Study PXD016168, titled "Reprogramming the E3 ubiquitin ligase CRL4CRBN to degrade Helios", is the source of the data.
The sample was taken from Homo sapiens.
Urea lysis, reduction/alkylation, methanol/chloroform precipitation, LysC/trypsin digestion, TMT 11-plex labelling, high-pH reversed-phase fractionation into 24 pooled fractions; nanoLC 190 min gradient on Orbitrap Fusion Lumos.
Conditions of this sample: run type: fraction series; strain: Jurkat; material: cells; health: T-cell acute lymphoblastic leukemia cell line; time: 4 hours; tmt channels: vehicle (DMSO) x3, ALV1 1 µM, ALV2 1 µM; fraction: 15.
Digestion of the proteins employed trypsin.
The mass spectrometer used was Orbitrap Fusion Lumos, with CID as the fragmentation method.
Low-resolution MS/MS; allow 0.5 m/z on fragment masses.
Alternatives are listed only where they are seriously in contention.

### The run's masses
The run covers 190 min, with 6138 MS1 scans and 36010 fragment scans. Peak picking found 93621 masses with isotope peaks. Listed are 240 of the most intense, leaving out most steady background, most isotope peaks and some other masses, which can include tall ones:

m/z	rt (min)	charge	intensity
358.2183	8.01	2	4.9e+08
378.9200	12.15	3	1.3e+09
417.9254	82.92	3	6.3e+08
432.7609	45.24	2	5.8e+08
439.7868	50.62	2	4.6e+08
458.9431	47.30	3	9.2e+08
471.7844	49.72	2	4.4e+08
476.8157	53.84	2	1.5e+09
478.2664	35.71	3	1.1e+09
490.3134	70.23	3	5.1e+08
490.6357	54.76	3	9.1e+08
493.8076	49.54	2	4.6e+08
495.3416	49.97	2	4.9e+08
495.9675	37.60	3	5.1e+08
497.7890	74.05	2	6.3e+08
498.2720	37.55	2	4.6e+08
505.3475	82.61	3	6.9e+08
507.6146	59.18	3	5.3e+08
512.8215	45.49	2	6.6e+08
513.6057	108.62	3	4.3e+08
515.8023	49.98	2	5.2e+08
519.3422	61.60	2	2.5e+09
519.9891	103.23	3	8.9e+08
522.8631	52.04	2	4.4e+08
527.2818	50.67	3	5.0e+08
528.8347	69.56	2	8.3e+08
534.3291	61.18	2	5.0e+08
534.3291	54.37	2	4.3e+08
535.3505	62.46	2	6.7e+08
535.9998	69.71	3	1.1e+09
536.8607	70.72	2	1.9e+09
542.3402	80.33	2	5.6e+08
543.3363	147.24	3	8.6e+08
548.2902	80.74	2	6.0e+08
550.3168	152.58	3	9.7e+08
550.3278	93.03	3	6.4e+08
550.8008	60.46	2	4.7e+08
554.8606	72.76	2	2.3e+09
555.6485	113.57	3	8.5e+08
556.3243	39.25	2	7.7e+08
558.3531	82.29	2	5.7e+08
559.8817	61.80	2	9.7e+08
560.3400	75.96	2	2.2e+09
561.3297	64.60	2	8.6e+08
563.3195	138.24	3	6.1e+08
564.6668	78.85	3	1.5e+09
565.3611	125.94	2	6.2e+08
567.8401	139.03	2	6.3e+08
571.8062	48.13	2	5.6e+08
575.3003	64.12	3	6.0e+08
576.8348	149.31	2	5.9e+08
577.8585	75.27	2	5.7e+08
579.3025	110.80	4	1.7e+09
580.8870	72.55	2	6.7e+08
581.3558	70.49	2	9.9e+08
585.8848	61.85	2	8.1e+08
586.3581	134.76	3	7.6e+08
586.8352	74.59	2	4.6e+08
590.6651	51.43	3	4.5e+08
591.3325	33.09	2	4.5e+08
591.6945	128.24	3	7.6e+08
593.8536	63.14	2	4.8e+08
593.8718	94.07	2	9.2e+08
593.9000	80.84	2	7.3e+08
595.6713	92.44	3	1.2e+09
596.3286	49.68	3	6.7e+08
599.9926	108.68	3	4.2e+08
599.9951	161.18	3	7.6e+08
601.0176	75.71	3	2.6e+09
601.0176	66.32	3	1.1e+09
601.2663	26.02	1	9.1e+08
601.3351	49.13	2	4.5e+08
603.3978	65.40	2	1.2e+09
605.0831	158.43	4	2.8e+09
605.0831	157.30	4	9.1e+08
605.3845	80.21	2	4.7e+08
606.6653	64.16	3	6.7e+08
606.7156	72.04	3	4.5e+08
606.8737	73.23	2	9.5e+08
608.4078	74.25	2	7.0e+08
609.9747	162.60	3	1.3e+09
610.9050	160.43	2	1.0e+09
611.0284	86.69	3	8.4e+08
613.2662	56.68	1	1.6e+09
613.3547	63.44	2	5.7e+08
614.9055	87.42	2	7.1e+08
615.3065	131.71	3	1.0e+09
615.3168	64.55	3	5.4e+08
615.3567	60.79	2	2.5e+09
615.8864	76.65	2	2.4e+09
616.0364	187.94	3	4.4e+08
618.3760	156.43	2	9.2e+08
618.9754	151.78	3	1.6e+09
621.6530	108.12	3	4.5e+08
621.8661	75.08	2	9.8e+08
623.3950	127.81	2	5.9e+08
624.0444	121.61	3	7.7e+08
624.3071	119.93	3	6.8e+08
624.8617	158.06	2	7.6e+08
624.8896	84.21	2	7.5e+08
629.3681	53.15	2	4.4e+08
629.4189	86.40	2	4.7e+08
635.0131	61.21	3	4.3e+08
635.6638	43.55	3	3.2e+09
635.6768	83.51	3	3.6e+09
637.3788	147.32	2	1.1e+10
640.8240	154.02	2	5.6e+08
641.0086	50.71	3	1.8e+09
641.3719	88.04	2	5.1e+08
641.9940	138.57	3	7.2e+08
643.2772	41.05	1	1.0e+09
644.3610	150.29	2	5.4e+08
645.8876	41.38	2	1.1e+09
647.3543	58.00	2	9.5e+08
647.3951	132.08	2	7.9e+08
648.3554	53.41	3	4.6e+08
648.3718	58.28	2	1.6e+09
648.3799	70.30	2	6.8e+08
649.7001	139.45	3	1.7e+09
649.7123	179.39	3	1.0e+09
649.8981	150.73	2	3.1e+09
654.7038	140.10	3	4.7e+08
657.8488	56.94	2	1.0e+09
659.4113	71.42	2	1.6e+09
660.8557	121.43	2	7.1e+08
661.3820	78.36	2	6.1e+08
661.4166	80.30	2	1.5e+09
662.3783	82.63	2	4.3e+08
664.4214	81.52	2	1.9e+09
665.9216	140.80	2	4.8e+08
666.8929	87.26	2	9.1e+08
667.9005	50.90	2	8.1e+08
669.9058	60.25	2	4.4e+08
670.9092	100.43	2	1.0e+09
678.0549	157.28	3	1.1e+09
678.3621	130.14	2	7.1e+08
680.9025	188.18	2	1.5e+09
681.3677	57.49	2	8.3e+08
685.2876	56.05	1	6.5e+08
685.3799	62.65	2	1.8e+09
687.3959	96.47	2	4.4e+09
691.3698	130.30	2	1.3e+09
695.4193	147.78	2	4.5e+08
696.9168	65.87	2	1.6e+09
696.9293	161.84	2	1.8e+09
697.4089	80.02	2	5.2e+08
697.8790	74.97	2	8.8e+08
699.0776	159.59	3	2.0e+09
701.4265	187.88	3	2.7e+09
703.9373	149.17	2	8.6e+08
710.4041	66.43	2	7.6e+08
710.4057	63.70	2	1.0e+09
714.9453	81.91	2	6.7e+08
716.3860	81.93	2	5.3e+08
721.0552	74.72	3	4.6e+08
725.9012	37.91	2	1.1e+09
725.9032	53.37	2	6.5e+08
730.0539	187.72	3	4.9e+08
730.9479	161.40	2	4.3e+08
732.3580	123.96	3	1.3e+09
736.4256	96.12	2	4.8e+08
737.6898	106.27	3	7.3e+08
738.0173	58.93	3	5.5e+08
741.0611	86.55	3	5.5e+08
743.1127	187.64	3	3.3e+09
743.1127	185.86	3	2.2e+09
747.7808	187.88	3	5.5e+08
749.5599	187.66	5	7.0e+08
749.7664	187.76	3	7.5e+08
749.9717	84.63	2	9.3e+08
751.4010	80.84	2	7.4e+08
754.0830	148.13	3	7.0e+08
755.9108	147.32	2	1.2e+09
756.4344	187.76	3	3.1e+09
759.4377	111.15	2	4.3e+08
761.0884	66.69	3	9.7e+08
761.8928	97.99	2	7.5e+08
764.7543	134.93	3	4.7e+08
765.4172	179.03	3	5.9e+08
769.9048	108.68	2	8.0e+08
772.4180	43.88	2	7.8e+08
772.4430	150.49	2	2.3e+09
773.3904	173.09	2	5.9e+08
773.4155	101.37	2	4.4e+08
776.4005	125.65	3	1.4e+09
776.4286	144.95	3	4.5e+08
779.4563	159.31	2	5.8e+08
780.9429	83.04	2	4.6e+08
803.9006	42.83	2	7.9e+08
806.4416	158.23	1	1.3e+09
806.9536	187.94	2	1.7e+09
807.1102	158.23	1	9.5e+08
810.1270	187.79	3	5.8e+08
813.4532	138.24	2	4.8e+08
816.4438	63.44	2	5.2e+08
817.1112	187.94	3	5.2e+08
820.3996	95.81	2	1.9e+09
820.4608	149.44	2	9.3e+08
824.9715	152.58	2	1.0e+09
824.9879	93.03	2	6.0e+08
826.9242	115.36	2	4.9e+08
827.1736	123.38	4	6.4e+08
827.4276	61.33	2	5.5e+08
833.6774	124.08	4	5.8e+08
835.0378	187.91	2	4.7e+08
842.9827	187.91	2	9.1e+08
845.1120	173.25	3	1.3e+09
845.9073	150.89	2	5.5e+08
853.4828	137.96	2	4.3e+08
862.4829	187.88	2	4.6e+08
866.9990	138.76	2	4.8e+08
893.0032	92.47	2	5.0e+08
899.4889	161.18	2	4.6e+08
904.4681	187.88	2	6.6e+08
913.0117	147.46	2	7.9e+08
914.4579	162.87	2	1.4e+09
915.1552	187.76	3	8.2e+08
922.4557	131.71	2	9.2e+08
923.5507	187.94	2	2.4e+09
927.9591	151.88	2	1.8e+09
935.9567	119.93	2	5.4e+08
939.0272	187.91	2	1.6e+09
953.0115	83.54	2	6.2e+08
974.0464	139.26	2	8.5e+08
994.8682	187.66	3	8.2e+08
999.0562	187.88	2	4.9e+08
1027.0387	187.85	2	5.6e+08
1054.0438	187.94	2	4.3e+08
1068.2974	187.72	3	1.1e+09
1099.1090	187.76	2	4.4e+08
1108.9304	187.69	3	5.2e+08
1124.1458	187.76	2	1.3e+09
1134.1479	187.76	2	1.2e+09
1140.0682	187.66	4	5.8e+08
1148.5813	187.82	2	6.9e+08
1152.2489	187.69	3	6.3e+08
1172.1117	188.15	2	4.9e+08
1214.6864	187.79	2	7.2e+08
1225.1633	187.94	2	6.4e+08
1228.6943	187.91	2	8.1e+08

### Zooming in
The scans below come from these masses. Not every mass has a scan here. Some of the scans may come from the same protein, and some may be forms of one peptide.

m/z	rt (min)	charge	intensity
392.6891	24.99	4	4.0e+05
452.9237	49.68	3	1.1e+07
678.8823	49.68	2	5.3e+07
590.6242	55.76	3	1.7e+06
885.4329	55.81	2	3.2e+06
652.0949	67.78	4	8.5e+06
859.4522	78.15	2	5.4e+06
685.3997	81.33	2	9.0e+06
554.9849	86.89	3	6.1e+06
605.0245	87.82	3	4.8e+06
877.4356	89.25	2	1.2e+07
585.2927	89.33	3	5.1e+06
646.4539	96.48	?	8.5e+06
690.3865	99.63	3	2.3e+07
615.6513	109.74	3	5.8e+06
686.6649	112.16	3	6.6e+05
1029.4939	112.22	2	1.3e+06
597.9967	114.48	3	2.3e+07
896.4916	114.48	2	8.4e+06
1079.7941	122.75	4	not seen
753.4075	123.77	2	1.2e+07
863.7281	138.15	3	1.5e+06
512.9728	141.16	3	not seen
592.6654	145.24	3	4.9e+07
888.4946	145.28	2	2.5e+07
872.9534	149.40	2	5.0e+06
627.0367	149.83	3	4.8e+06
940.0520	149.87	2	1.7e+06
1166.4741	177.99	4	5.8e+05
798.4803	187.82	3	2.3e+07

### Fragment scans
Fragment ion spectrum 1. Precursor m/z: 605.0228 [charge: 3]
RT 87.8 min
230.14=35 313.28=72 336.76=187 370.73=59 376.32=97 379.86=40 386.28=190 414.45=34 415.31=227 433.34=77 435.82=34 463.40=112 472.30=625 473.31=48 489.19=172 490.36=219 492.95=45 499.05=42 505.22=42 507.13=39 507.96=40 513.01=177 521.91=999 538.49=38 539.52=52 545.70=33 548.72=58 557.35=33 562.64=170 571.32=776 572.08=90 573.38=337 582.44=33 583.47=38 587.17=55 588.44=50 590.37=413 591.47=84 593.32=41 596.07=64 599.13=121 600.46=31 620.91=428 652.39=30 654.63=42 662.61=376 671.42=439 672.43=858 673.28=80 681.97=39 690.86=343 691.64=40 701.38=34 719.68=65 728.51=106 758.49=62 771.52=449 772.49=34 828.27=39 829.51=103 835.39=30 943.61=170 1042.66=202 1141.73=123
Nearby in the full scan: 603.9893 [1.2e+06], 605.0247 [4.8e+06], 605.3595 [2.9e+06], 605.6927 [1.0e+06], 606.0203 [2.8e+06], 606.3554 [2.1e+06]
Fragment ions: y1 +K[TMT6plex] (376.32), y2 +G (433.34), y3 +G (490.36), y4 +T[Dehydrated] (573.38), y5 +V (672.43), y5^2 (336.76), y6 +V (771.52), y7^2 +V (435.82), y8^2 +N (492.95), b2 +[TMT6plex]-AI (414.45), b4 +AD (600.46), b5 +T (701.38), b6 +G (758.49), b7 +A (829.51), b8 +N (943.61), b9 +V (1042.66), b9^2 (521.91), b10 +V (1141.73), b10^2 (571.32), b11^2 +V (620.91), b12^2 +T[Dehydrated] (662.61), b13^2 +G (690.86), b14^2 +G (719.68), b4-H2O (582.44), b8-H2O^2 (463.40), b9-H2O^2 (513.01), b10-H2O^2 (562.64), b13-H2O^2 (681.97), y6^2 or a2 (386.28), b7^2 or y2-H2O (415.31), b8^2 or y3-H2O (472.30), y5+i (673.28), y6+i (772.49)
First choice: [TMT6plex]-AIADTGANVVVT[Dehydrated]GGK[TMT6plex] (0.90)
From: T-complex protein 1 subunit theta (CCT8, P50990)

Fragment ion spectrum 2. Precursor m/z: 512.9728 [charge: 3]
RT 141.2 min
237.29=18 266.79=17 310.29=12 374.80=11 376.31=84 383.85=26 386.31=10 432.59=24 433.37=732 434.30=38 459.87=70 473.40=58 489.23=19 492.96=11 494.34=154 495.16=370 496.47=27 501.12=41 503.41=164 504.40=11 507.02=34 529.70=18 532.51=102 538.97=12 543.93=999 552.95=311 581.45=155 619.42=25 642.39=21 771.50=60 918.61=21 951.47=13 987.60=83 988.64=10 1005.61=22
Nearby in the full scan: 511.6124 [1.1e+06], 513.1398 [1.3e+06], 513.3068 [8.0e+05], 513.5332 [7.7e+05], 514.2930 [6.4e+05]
Fragment ions: y1 +K[TMT6plex] (376.31), y2 +G (433.37), y3 +V (532.51), y4 +S (619.42), y5^2 +F (383.85), b4 (642.39), b5 +E (771.50), b6 +F (918.61), b6^2 (459.87), b7 +S (1005.61), b7^2 (503.41), b8^2 +V (552.95), b7-H2O (987.60), b7-H2O^2 (494.34), b8-H2O^2 (543.93), precursor-H2O^3 (507.02), y2+i (434.30), b7-H2O+i (988.64)
First choice: [TMT6plex]-EGLIEFSVGK[TMT6plex] (0.99)
From: Transmembrane 7 superfamily member 3 (TM7SF3, Q9NS93)

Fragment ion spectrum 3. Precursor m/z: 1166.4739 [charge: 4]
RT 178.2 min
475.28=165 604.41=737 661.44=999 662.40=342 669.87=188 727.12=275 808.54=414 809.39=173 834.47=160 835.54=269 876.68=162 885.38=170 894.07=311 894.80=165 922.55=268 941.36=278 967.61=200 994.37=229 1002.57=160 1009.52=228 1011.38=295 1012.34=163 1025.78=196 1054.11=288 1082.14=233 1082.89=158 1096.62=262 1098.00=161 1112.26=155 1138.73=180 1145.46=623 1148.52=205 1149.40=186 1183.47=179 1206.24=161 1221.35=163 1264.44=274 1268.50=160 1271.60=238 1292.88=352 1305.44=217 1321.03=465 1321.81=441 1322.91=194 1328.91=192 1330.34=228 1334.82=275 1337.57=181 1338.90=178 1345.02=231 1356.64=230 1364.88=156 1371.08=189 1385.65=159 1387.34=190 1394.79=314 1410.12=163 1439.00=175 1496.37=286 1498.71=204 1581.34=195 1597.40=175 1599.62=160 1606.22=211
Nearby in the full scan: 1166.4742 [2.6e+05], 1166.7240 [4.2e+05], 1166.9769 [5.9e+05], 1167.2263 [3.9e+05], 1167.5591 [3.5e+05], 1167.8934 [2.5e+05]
Fragment ions: none
First choice: unassigned

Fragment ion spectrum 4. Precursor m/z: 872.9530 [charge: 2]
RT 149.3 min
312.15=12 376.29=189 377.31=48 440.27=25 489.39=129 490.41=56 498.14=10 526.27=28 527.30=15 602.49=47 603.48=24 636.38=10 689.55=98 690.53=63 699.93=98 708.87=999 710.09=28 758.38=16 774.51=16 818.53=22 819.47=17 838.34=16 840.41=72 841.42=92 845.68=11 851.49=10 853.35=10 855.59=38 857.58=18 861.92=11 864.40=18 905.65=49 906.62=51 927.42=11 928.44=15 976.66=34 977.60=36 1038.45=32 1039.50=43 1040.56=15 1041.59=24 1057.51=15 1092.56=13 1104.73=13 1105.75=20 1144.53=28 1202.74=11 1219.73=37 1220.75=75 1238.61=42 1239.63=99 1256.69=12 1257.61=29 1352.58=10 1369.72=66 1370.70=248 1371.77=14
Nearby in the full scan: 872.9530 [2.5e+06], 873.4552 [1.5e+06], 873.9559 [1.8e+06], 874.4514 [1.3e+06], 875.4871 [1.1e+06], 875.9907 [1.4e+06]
Fragment ions: none
First choice: none found

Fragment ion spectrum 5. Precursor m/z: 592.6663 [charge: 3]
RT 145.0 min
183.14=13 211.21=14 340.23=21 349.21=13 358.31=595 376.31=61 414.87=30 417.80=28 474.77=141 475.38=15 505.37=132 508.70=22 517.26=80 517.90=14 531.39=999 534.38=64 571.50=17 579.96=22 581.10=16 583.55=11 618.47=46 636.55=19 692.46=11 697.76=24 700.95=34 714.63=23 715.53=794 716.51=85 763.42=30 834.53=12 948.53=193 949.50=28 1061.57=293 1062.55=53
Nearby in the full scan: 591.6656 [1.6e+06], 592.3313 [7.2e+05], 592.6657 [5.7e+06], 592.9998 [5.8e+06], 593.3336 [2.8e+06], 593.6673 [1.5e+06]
Fragment ions: y1 +K[TMT6plex] (376.31), y2 +E (505.37), y3 +L (618.47), y4 +P (715.53), y5^2 +I (414.87), b4 (763.42), b5 +A (834.53), b5^2 (417.80), b6 +N (948.53), b6^2 (474.77), b7 +I (1061.57), b7^2 (531.39), b8^2 +P (579.96), b10^2 +LE (700.95), y1-H2O or y4^2 (358.31), y4+i (716.51), b6+i (949.50), b7+i (1062.55)
First choice: [TMT6plex]-MC[Carbamidomethyl]LEANIPLEK[TMT6plex] (0.99)
From: CGG triplet repeat-binding protein 1 (CGGBP1, Q9UFW8)

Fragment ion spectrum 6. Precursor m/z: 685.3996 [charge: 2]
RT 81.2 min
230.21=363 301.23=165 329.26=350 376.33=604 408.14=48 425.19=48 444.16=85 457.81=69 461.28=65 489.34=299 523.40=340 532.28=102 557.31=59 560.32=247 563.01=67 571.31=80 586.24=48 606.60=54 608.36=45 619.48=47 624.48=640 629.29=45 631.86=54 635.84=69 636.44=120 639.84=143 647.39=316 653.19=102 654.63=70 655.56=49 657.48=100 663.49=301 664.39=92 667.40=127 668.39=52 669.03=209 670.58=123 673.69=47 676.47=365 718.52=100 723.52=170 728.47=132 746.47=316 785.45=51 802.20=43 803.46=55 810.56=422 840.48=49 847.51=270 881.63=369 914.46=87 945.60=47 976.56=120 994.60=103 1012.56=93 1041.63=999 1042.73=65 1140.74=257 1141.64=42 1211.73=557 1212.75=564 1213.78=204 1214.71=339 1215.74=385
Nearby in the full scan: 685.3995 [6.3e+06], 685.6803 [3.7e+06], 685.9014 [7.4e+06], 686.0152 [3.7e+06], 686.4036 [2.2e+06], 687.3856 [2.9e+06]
Fragment ions: y1 +K[TMT6plex] (376.33), y2 +F (523.40), y3 +T (624.48), y4 +V (723.52), y5 +S (810.56), y6 +A (881.63), y7 +C[Carbamidomethyl] (1041.63), b1 +[TMT6plex]-V (329.26), b2 +C[Carbamidomethyl] (489.34), b3 +A (560.32), b4 +S (647.39), b5 +V (746.47), b6 +T (847.51), b7 +F (994.60), b4-H2O (629.29), b5-H2O (728.47), b7-H2O (976.56), a1 (301.23), a2 (461.28), a3 (532.28), a4 (619.48), precursor-H2O^2 (676.47), y7+i (1042.73)
First choice: [TMT6plex]-VC[Carbamidomethyl]ASVTFK[TMT6plex] (0.99)
From: Exportin-2 (CSE1L, P55060)

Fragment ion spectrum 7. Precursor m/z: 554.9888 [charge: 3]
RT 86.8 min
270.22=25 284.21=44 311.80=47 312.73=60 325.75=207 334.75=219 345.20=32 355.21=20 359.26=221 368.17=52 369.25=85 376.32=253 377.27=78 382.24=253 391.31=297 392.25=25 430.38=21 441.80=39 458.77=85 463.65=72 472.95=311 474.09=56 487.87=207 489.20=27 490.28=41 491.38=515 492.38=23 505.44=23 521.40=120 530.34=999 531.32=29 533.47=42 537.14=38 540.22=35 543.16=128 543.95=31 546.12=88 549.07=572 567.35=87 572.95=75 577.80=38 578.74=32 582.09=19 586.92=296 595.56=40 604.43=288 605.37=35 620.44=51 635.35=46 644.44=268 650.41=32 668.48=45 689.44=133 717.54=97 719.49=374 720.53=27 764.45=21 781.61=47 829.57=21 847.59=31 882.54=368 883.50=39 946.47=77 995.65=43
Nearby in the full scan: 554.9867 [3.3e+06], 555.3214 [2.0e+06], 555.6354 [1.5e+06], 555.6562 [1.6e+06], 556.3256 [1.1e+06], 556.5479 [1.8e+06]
Fragment ions: y1 +K[TMT6plex] (376.32), y2 +D (491.38), y3 +L (604.43), y4 +D (719.49), y5 +Y (882.54), y5^2 (441.80), y6 +L (995.65), b2 +[TMT6plex]-IS (430.38), b3 +H (567.35), b3^2 (284.21), b4 +T (668.48), b4^2 (334.75), b5 +L (781.61), b5^2 (391.31), b6^2 +Y (472.95), b7^2 +D (530.34), b8^2 +L (586.92), b9^2 +D (644.44), y1-NH3 (359.26), b4-H2O (650.41), b5-H2O^2 (382.24), b7-H2O^2 (521.40), y1+i (377.27), y2+i (492.38), y3+i (605.37), y4+i (720.53), y5+i (883.50)
First choice: [TMT6plex]-ISHTLYDLDK[TMT6plex] (0.99)
From: Cryptochrome-1 (CRY1, Q16526)

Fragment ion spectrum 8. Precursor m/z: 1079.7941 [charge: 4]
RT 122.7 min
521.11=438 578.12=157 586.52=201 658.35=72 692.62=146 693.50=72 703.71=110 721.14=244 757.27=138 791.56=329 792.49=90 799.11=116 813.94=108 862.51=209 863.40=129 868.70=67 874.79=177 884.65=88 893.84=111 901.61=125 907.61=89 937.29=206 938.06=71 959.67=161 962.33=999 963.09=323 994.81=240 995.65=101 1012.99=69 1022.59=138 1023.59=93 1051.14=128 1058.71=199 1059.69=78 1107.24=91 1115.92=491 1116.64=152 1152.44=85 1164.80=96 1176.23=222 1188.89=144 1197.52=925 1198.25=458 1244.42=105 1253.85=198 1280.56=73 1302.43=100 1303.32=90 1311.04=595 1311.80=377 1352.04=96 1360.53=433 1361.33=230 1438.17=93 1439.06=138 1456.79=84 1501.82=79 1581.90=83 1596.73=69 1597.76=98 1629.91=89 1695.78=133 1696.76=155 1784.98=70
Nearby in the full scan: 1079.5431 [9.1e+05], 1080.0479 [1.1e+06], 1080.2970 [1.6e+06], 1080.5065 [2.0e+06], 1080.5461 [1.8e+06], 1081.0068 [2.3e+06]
Fragment ions: y3 +PIK[TMT6plex] (586.52), y5^2 +PK[TMT6plex] (521.11), y6^2 +N (578.12), y9^2 +QET (757.27), y10^2 +L (813.94), y11^2 +C[Carbamidomethyl] (893.84), y12^2 +S (937.29), y13^2 +D (994.81), y14^2 +Q (1058.71), y15^2 +N (1115.92), y16^2 +Y (1197.52), y17^2 +I (1253.85), y18^2 +N (1311.04), y19^2 +V (1360.53), y19^3 (907.61), y21^3 +GV (959.67), y22^3 +C[Carbamidomethyl] (1012.99), b4 (692.62), b5 +V (791.56), b6 +A (862.51), b7 +C[Carbamidomethyl] (1022.59), b10 +GSN (1280.56), b11^2 +C[Carbamidomethyl] (721.14), b13 +GV (1596.73), b14 +V (1695.78), b16^2 +NI (962.33), b19^2 +YNQ (1164.80), b4+i (693.50), b5+i (792.49), b6+i (863.40), b7+i (1023.59), b14+i (1696.76)
First choice: [TMT6plex]-NGQYVAC[Carbamidomethyl]GSNC[Carbamidomethyl]GVVNIYNQDSC[Carbamidomethyl]LQETNPK[TMT6plex]PIK[TMT6plex] via the M+1 peak (0.45) / [TMT6plex]-NGQYVAC[Carbamidomethyl]GSNC[Carbamidomethyl]GVVNIYNQDSC[Carbamidomethyl]LQETN[Deamidated]PK[TMT6plex]PIK[TMT6plex] (0.25) / [TMT6plex]-N[Deamidated]GQYVAC[Carbamidomethyl]GSNC[Carbamidomethyl]GVVNIYNQDSC[Carbamidomethyl]LQETNPK[TMT6plex]PIK[TMT6plex] (0.15) / [TMT6plex]-NGQYVAC[Carbamidomethyl]GSNC[Carbamidomethyl]GVVNIYN[Deamidated]QDSC[Carbamidomethyl]LQETNPK[TMT6plex]PIK[TMT6plex] (0.05)
The extra dalton could be deamidation or an isotope peak.
From: U3 small nucleolar RNA-associated protein 18 homolog (UTP18, Q9Y5J1)

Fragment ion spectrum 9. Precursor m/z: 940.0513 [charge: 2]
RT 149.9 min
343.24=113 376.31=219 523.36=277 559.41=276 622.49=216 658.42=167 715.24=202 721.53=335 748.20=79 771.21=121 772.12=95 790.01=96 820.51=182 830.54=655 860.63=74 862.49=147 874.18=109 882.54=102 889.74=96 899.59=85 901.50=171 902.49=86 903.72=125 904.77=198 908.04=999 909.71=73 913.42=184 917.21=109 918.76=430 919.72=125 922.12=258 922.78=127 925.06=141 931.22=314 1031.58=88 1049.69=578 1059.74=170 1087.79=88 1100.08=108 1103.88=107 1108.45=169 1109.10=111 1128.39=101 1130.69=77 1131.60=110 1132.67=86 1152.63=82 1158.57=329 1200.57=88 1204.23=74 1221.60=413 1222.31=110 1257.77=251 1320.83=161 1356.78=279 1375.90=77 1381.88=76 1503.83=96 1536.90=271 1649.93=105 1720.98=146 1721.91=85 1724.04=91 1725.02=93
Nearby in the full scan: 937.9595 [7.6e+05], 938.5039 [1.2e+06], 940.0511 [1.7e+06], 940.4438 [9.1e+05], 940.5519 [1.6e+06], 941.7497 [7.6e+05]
Fragment ions: y1 +K[TMT6plex] (376.31), y2 +F (523.36), y3 +V (622.49), y4 +V (721.53), y5 +V (820.51), y7 +TQ (1049.69), y9 +GD (1221.60), y10 +V (1320.83), y12 +SE (1536.90), b1 +[TMT6plex]-L (343.24), b3 +SE (559.41), b4 +V (658.42), b6 +GD (830.54), b9 +TQV (1158.57), b10 +V (1257.77), b11 +V (1356.78), b12 +F (1503.83), b7-H2O (913.42), a9 (1130.69), a8 or y7-H2O (1031.58), precursor-H2O^2 (931.22)
First choice: [TMT6plex]-LSEVGDTQVVVFK[TMT6plex] (0.99)
From: T-complex protein 1 subunit theta (CCT8, P50990)

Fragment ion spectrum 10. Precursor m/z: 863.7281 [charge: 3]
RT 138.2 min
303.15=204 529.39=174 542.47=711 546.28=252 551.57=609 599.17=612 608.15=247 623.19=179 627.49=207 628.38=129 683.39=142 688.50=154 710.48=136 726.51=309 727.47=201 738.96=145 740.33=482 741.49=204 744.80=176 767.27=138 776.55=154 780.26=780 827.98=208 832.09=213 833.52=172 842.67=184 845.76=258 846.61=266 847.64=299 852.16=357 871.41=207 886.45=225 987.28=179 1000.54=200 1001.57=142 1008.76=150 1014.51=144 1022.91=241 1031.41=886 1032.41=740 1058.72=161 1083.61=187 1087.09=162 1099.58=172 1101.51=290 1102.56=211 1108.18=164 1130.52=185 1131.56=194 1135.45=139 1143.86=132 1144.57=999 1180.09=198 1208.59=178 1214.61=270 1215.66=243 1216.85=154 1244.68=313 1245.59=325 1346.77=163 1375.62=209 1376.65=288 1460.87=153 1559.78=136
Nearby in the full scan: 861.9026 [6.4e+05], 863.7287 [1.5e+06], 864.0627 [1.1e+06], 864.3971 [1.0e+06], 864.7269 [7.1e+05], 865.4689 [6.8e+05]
Fragment ions: y3 +AGR (303.15), y5 +QD (546.28), y6 +H (683.39), y7 +G (740.33), y8 +M (871.41), y9 +C[Carbamidomethyl] (1031.41), y10 +V (1130.52), y11 +N (1244.68), y11^2 (623.19), y12 +M (1375.62), y12^2 (688.50), y13^2 +L (744.80), y15^2 +NT (852.16), b3 +[TMT6plex]-YSF (627.49), b4 +V (726.51), b5 +C[Carbamidomethyl] (886.45), b6 +N (1000.54), b7 +T (1101.51), b7^2 (551.57), b8 +L (1214.61), b11^2 +MNV (780.26), b15^2 (1022.91), b17^2 +QD (1143.86), b7-H2O (1083.61), y7+i (741.49), b6+i (1001.57), y9+i (1032.41), b7+i (1102.56), b8+i (1215.66)
First choice: [TMT6plex]-YSFVC[Carbamidomethyl]NTLMNVC[Carbamidomethyl]MGHQDAGR (0.99)
From: Mediator of RNA polymerase II transcription subunit 12-like protein (MED12L, Q86YW9)

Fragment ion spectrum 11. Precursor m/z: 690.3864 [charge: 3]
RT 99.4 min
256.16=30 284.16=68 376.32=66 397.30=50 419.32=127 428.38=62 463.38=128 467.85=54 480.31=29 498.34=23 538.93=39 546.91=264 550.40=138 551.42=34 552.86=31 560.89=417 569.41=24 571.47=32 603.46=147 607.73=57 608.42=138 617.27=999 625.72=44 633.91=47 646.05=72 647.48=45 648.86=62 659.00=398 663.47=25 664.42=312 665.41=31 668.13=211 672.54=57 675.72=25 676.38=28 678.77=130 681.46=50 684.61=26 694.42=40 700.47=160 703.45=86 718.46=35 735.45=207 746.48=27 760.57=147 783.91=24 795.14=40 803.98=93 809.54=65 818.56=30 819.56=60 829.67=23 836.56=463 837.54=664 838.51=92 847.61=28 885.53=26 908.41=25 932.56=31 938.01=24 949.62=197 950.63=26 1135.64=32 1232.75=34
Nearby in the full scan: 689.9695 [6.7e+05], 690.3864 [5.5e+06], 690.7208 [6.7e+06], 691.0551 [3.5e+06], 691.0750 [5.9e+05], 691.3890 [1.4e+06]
Fragment ions: y1 +K[TMT6plex] (376.32), y2 +S (463.38), y3 +S (550.40), y4 +N (664.42), y5 +A (735.45), y6 +T (836.56), y7 +I (949.62), y8 +W (1135.64), y9 +P (1232.75), b3 +[TMT6plex]-EVL (571.47), b4 +E (700.47), b5 +H (837.54), b6^2 +P (467.85), b7^2 +W (560.89), b9^2 +IT (668.13), b10^2 +A (703.45), b11^2 +N (760.57), b12^2 +S (803.98), y4-NH3 (647.48), y5-NH3 (718.46), y6-H2O (818.56), y7-NH3 (932.56), b9-H2O^2 (659.00), a5 (809.54), b8^2 or y9^2 (617.27), y3+i (551.42), y4+i (665.41), b5+i (838.51), y7+i (950.63)
First choice: [TMT6plex]-EVLEHPWITANSSK[TMT6plex] (0.99)
From: Aurora kinase A (AURKA, O14965)

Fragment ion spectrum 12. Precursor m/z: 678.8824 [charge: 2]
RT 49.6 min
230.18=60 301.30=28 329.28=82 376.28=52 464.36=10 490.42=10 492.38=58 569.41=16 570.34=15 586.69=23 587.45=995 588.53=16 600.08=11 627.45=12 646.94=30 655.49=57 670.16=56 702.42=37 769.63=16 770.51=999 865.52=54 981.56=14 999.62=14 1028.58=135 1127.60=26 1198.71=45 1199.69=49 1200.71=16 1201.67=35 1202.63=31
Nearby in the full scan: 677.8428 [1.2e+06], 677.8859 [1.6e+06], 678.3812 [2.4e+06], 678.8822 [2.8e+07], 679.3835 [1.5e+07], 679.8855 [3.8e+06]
Fragment ions: y1 +K[TMT6plex] (376.28), y2 +N (490.42), y3 +P (587.45), y4 +D (702.42), y5 +Y (865.52), y6 +Y (1028.58), b1 +[TMT6plex]-V (329.28), b2 +Y (492.38), b3 +Y (655.49), b4 +D (770.51), b6 +PN (981.56), y3-H2O (569.41), a1 (301.30), a2 (464.36), a3 (627.45), precursor-H2O^2 (670.16), y3+i (588.53)
First choice: [TMT6plex]-VYYDPNK[TMT6plex] (0.99)
From: WD repeat-containing protein 70 (WDR70, Q9NW82)

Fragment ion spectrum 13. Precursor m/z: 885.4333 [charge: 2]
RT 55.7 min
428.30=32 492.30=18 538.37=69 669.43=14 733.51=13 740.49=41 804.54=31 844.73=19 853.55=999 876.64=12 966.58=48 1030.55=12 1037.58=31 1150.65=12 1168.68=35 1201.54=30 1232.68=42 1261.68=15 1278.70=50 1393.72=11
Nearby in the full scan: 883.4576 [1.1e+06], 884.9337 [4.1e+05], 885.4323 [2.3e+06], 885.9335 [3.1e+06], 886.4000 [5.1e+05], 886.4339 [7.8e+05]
Fragment ions: y4 (538.37), y6 +SD (740.49), y8 +PE (966.58), y9 +A (1037.58), y10 +I (1150.65), y11 +Q (1278.70), y12 +D (1393.72), b2 +[TMT6plex]-M[Oxidation]D (492.30), b4 +QI (733.51), b5 +A (804.54), b7 +PE (1030.55), b9 +SD (1232.68), y11-NH3 (1261.68)
First choice: [TMT6plex]-M[Oxidation]DQIAPESDYSLR (0.99)
From: MORC family CW-type zinc finger protein 3 (MORC3, Q14149)

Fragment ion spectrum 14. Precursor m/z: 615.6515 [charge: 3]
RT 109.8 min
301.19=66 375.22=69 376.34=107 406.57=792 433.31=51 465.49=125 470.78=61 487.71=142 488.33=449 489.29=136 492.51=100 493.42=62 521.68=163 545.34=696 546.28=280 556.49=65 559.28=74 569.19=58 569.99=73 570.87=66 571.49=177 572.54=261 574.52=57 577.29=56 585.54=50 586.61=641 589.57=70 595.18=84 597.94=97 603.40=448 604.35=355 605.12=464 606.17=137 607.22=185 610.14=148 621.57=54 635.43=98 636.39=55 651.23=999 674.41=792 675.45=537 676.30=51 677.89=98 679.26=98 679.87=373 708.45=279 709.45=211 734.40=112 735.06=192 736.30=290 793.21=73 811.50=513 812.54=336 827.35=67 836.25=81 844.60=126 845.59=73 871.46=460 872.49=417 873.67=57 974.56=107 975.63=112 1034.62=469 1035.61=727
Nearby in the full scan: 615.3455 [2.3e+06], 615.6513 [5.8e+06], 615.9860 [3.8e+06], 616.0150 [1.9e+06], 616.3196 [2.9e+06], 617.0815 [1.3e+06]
Fragment ions: y3 +LSR (375.22), y4 +L (488.33), y5 +D (603.40), y6 +A (674.41), y7 +H (811.50), y7^2 (406.57), y8 +Y (974.56), y8^2 (487.71), y9^2 +Y (569.19), y10^2 +Y (651.23), b3 +[TMT6plex]-LSD (545.34), b4 +Y (708.45), b5 +Y (871.46), b6 +Y (1034.62), b7^2 +H (586.61), b9^2 +AD (679.26), b10^2 +L (736.30), b12^2 +LS (836.25), b7-H2O^2 (577.29), y4+i (489.29), b3+i (546.28), y7+i (812.54)
First choice: [TMT6plex]-LSDYYYHADLLSR (0.99)
From: Oxysterol-binding protein-related protein 5 (OSBPL5, Q9H0X9)

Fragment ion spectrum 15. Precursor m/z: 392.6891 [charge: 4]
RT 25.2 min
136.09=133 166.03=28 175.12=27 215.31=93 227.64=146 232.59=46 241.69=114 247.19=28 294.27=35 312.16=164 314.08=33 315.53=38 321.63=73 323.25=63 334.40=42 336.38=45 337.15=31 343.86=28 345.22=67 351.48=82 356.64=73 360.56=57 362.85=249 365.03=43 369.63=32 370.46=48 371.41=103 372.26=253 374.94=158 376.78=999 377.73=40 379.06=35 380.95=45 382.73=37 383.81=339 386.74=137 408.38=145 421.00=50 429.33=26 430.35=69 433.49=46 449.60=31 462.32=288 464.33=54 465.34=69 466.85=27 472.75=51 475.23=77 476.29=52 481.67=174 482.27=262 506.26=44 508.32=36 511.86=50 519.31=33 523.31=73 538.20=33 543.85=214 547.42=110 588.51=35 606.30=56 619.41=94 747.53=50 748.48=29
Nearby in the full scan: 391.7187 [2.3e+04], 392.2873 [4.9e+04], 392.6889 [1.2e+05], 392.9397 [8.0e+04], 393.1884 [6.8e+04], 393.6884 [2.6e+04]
Fragment ions: y1 +R (175.12), y2 +H (312.16), y3 +Y (475.23), y4 +M (606.30), y5^2 +M[Oxidation] (376.78), y7^2 +GI (462.32), y8^2 +Y (543.85), y8^3 (362.85), b1 +[TMT6plex]-D (345.22), b2 +H (482.27), b2^2 (241.69), b5^2 +YGI (408.38), b6^2 +M[Oxidation] (481.67), b7^2 +M (547.42), immonium Y (136.09)
First choice: [TMT6plex]-DHYGIM[Oxidation]MYHR (0.98)
From: MORC family CW-type zinc finger protein 3 (MORC3, Q14149)

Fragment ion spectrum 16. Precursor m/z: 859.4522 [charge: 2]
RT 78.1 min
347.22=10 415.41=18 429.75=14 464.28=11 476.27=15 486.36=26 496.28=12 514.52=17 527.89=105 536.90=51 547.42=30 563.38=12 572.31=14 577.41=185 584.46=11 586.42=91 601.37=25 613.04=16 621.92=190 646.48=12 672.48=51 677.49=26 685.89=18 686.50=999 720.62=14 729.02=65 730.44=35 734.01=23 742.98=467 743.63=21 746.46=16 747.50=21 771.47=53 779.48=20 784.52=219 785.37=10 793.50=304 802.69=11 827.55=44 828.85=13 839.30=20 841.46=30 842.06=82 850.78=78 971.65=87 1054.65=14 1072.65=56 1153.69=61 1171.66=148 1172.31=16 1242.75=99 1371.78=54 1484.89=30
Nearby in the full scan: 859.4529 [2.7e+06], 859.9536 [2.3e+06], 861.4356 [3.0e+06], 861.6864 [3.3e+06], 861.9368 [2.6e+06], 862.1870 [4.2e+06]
Fragment ions: y3 +ITN (347.22), y4 +E (476.27), y5 +A (547.42), y7 +TV (747.50), b3 +[TMT6plex]-AYH (601.37), b6 +EQL (971.65), b6^2 (486.36), b7 +T (1072.65), b7^2 (536.90), b8 +V (1171.66), b8^2 (586.42), b9 +A (1242.75), b9^2 (621.92), b10 +E (1371.78), b10^2 (686.50), b11 +I (1484.89), b11^2 (742.98), b12^2 +T (793.50), b5-NH3 (841.46), b7-H2O (1054.65), b7-H2O^2 (527.89), b8-H2O (1153.69), b8-H2O^2 (577.41), b12-H2O^2 (784.52)
First choice: [TMT6plex]-AYHEQLTVAEITN (0.99)
From: Tubulin alpha-1C chain (TUBA1C, Q9BQE3)

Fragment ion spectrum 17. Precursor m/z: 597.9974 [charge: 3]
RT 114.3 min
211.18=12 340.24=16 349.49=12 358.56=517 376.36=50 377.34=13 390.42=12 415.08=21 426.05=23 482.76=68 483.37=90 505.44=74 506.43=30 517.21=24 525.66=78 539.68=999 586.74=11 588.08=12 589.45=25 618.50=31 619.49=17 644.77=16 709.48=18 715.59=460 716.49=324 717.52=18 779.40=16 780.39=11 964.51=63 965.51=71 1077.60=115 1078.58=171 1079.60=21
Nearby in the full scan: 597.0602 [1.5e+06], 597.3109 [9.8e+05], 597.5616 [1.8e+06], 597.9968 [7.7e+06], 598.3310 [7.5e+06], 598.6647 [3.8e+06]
Against scan 5, this peptide measures about 15.99 Da heavier. Shared peaks include that scan's y1, y2, y3, y4 and y5^2. Moved by the same mass, divided by the ion's charge: that scan's b4 to 779.40, b5^2 to 426.05, b6 to 964.51, b6^2 to 482.76, b7 to 1077.60.
Fragment ions: y1 +K[TMT6plex] (376.36), y2 +E (505.44), y3 +L (618.50), y4 +P (715.59), y4^2 (358.56), y5^2 +I (415.08), b4 (779.40), b5^2 +A (426.05), b6 +N (964.51), b6^2 (482.76), b7 +I (1077.60), b7^2 (539.68), y2+i (506.43)
First choice: [TMT6plex]-M[Oxidation]C[Carbamidomethyl]LEANIPLEK[TMT6plex] (0.99)
From: CGG triplet repeat-binding protein 1 (CGGBP1, Q9UFW8)

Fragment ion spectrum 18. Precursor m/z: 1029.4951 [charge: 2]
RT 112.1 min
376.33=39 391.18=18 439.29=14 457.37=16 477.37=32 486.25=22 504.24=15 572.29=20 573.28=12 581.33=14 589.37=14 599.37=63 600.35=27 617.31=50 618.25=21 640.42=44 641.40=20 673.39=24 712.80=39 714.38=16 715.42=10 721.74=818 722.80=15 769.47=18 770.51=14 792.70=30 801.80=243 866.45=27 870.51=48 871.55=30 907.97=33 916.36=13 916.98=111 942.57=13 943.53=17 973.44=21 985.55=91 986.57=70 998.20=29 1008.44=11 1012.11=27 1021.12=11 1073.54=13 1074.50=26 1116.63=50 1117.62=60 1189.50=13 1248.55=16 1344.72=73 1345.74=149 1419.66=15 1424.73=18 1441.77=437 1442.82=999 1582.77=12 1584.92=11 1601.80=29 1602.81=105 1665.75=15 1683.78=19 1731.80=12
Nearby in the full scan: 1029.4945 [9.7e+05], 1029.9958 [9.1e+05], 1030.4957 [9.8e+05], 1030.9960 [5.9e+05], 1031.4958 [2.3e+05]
Fragment ions: y1 +K[TMT6plex] (376.33), y2 +T (477.37), y3 +Y (640.42), y4 +E (769.47), y5 +T (870.51), y6 +D (985.55), y7 +M (1116.63), y9 +PM (1344.72), y10 +P (1441.77), y10^2 (721.74), y11 +C[Carbamidomethyl] (1601.80), y11^2 (801.80), b5 (617.31), b9 (1073.54), b5-H2O (599.37), b5+i (618.25), y3+i (641.40), y5+i (871.55), y6+i (986.57)
First choice: LLTEC[Carbamidomethyl]PPMMDTEYTK[TMT6plex] (0.99)
From: Exportin-2 (CSE1L, P55060)

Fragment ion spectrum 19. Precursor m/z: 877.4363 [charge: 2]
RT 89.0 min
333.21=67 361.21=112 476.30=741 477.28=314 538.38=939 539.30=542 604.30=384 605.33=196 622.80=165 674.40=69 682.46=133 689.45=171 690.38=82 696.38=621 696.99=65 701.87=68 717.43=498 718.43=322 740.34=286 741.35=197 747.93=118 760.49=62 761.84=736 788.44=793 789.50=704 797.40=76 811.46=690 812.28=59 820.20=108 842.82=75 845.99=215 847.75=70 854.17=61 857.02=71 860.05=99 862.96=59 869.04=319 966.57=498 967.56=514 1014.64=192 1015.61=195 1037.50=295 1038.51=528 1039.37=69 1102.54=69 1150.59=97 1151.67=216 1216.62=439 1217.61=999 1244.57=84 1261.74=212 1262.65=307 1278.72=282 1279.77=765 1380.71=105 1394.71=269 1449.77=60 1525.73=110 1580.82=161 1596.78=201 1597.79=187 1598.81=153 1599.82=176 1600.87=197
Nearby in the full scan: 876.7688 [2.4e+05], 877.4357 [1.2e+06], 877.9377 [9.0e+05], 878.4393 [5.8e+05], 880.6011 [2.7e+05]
Relative to scan 13, the neutral mass is about 15.99 Da lighter. The peaks in common include scan 13's y4, y6, y8, y9, y10 and y11. Moved by the same mass: scan 13's b2 to 476.30, b4 to 717.43, b5 to 788.44, b7 to 1014.64, b9 to 1216.62.
Fragment ions: y4 (538.38), y6 +SD (740.34), y8 +PE (966.57), y9 +A (1037.50), y10 +I (1150.59), y11 +Q (1278.72), b1 +[TMT6plex]-M (361.21), b2 +D (476.30), b3 +Q (604.30), b4 +I (717.43), b5 +A (788.44), b7 +PE (1014.64), b9 +SD (1216.62), y11-NH3 (1261.74), b11-NH3 (1449.77), a1 (333.21), a4 (689.45), a5 (760.49), b2+i (477.28), b3+i (605.33)
First choice: [TMT6plex]-MDQIAPESDYSLR (0.99)
From: MORC family CW-type zinc finger protein 3 (MORC3, Q14149)

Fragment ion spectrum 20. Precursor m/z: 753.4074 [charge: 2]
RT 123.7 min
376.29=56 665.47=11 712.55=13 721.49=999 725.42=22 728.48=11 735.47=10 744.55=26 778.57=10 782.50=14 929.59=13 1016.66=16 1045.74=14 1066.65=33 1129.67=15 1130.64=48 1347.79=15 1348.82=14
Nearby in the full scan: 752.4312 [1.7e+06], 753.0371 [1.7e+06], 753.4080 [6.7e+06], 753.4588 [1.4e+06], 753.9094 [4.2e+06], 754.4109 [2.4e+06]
Fragment ions: y1 +K[TMT6plex] (376.29), y4 +FSD (725.42), b8 (1130.64), precursor-H2O^2 (744.55)
First choice: [TMT6plex]-M[Oxidation]LSFGFSDK[TMT6plex] (0.90)
From: MORC family CW-type zinc finger protein 3 (MORC3, Q14149)

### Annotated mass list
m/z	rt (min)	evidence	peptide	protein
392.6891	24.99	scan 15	[TMT6plex]-DHYGIM[Oxidation]MYHR	MORC3
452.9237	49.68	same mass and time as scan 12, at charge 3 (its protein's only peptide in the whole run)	[TMT6plex]-VYYDPNK[TMT6plex]	WDR70 (rests on one peptide)
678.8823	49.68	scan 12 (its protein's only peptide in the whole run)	[TMT6plex]-VYYDPNK[TMT6plex]	WDR70 (rests on one peptide)
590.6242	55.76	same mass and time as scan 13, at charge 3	[TMT6plex]-M[Oxidation]DQIAPESDYSLR	MORC3
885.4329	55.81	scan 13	[TMT6plex]-M[Oxidation]DQIAPESDYSLR	MORC3
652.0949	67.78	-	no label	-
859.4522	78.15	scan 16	[TMT6plex]-AYHEQLTVAEITN	TUBA1C
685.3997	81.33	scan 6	[TMT6plex]-VC[Carbamidomethyl]ASVTFK[TMT6plex]	CSE1L
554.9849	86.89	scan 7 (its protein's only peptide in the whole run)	[TMT6plex]-ISHTLYDLDK[TMT6plex]	CRY1 (rests on one peptide)
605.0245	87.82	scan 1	[TMT6plex]-AIADTGANVVVT[Dehydrated]GGK[TMT6plex]	CCT8
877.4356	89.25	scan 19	[TMT6plex]-MDQIAPESDYSLR	MORC3
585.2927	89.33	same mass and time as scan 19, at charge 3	[TMT6plex]-MDQIAPESDYSLR	MORC3
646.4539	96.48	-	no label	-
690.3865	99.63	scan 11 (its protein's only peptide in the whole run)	[TMT6plex]-EVLEHPWITANSSK[TMT6plex]	AURKA (rests on one peptide)
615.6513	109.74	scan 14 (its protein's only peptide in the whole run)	[TMT6plex]-LSDYYYHADLLSR	OSBPL5 (rests on one peptide)
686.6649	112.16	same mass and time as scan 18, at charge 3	LLTEC[Carbamidomethyl]PPMMDTEYTK[TMT6plex]	CSE1L
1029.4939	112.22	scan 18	LLTEC[Carbamidomethyl]PPMMDTEYTK[TMT6plex]	CSE1L
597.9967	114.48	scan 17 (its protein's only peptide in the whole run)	[TMT6plex]-M[Oxidation]C[Carbamidomethyl]LEANIPLEK[TMT6plex]	CGGBP1 (rests on one peptide)
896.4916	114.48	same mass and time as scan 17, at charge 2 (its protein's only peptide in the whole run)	[TMT6plex]-M[Oxidation]C[Carbamidomethyl]LEANIPLEK[TMT6plex]	CGGBP1 (rests on one peptide)
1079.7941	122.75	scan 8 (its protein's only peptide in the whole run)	[TMT6plex]-NGQYVAC[Carbamidomethyl]GSNC[Carbamidomethyl]GVVNIYNQDSC[Carbamidomethyl]LQETNPK[TMT6plex]PIK[TMT6plex] via the M+1 peak (uncertain)	UTP18 (rests on one peptide)
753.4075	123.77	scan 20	[TMT6plex]-M[Oxidation]LSFGFSDK[TMT6plex]	MORC3
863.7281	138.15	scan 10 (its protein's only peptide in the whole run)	[TMT6plex]-YSFVC[Carbamidomethyl]NTLMNVC[Carbamidomethyl]MGHQDAGR	MED12L (rests on one peptide)
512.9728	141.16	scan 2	[TMT6plex]-EGLIEFSVGK[TMT6plex]	TM7SF3
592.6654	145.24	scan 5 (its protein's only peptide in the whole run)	[TMT6plex]-MC[Carbamidomethyl]LEANIPLEK[TMT6plex]	CGGBP1 (rests on one peptide)
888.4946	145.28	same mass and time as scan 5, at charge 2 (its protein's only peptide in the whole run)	[TMT6plex]-MC[Carbamidomethyl]LEANIPLEK[TMT6plex]	CGGBP1 (rests on one peptide)
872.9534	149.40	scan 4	no label	-
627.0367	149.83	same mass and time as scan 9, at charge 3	[TMT6plex]-LSEVGDTQVVVFK[TMT6plex]	CCT8
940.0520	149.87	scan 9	[TMT6plex]-LSEVGDTQVVVFK[TMT6plex]	CCT8
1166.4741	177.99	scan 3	no label	-
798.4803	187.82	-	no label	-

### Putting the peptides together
- Scans 1 and 9: 2 peptides of T-complex protein 1 subunit theta (CCT8, P50990). These scans cover residues 282-296 and 352-364 of its 548 residues.
- Scans 6 and 18: 2 peptides of Exportin-2 (CSE1L, P55060). These scans cover residues 60-67 and 849-863 of its 971 residues.
- Scans 13, 15, 19 and 20: 3 peptides of MORC family CW-type zinc finger protein 3 (MORC3, Q14149). These scans cover residues 80-88, 240-252 and 311-320 of its 939 residues.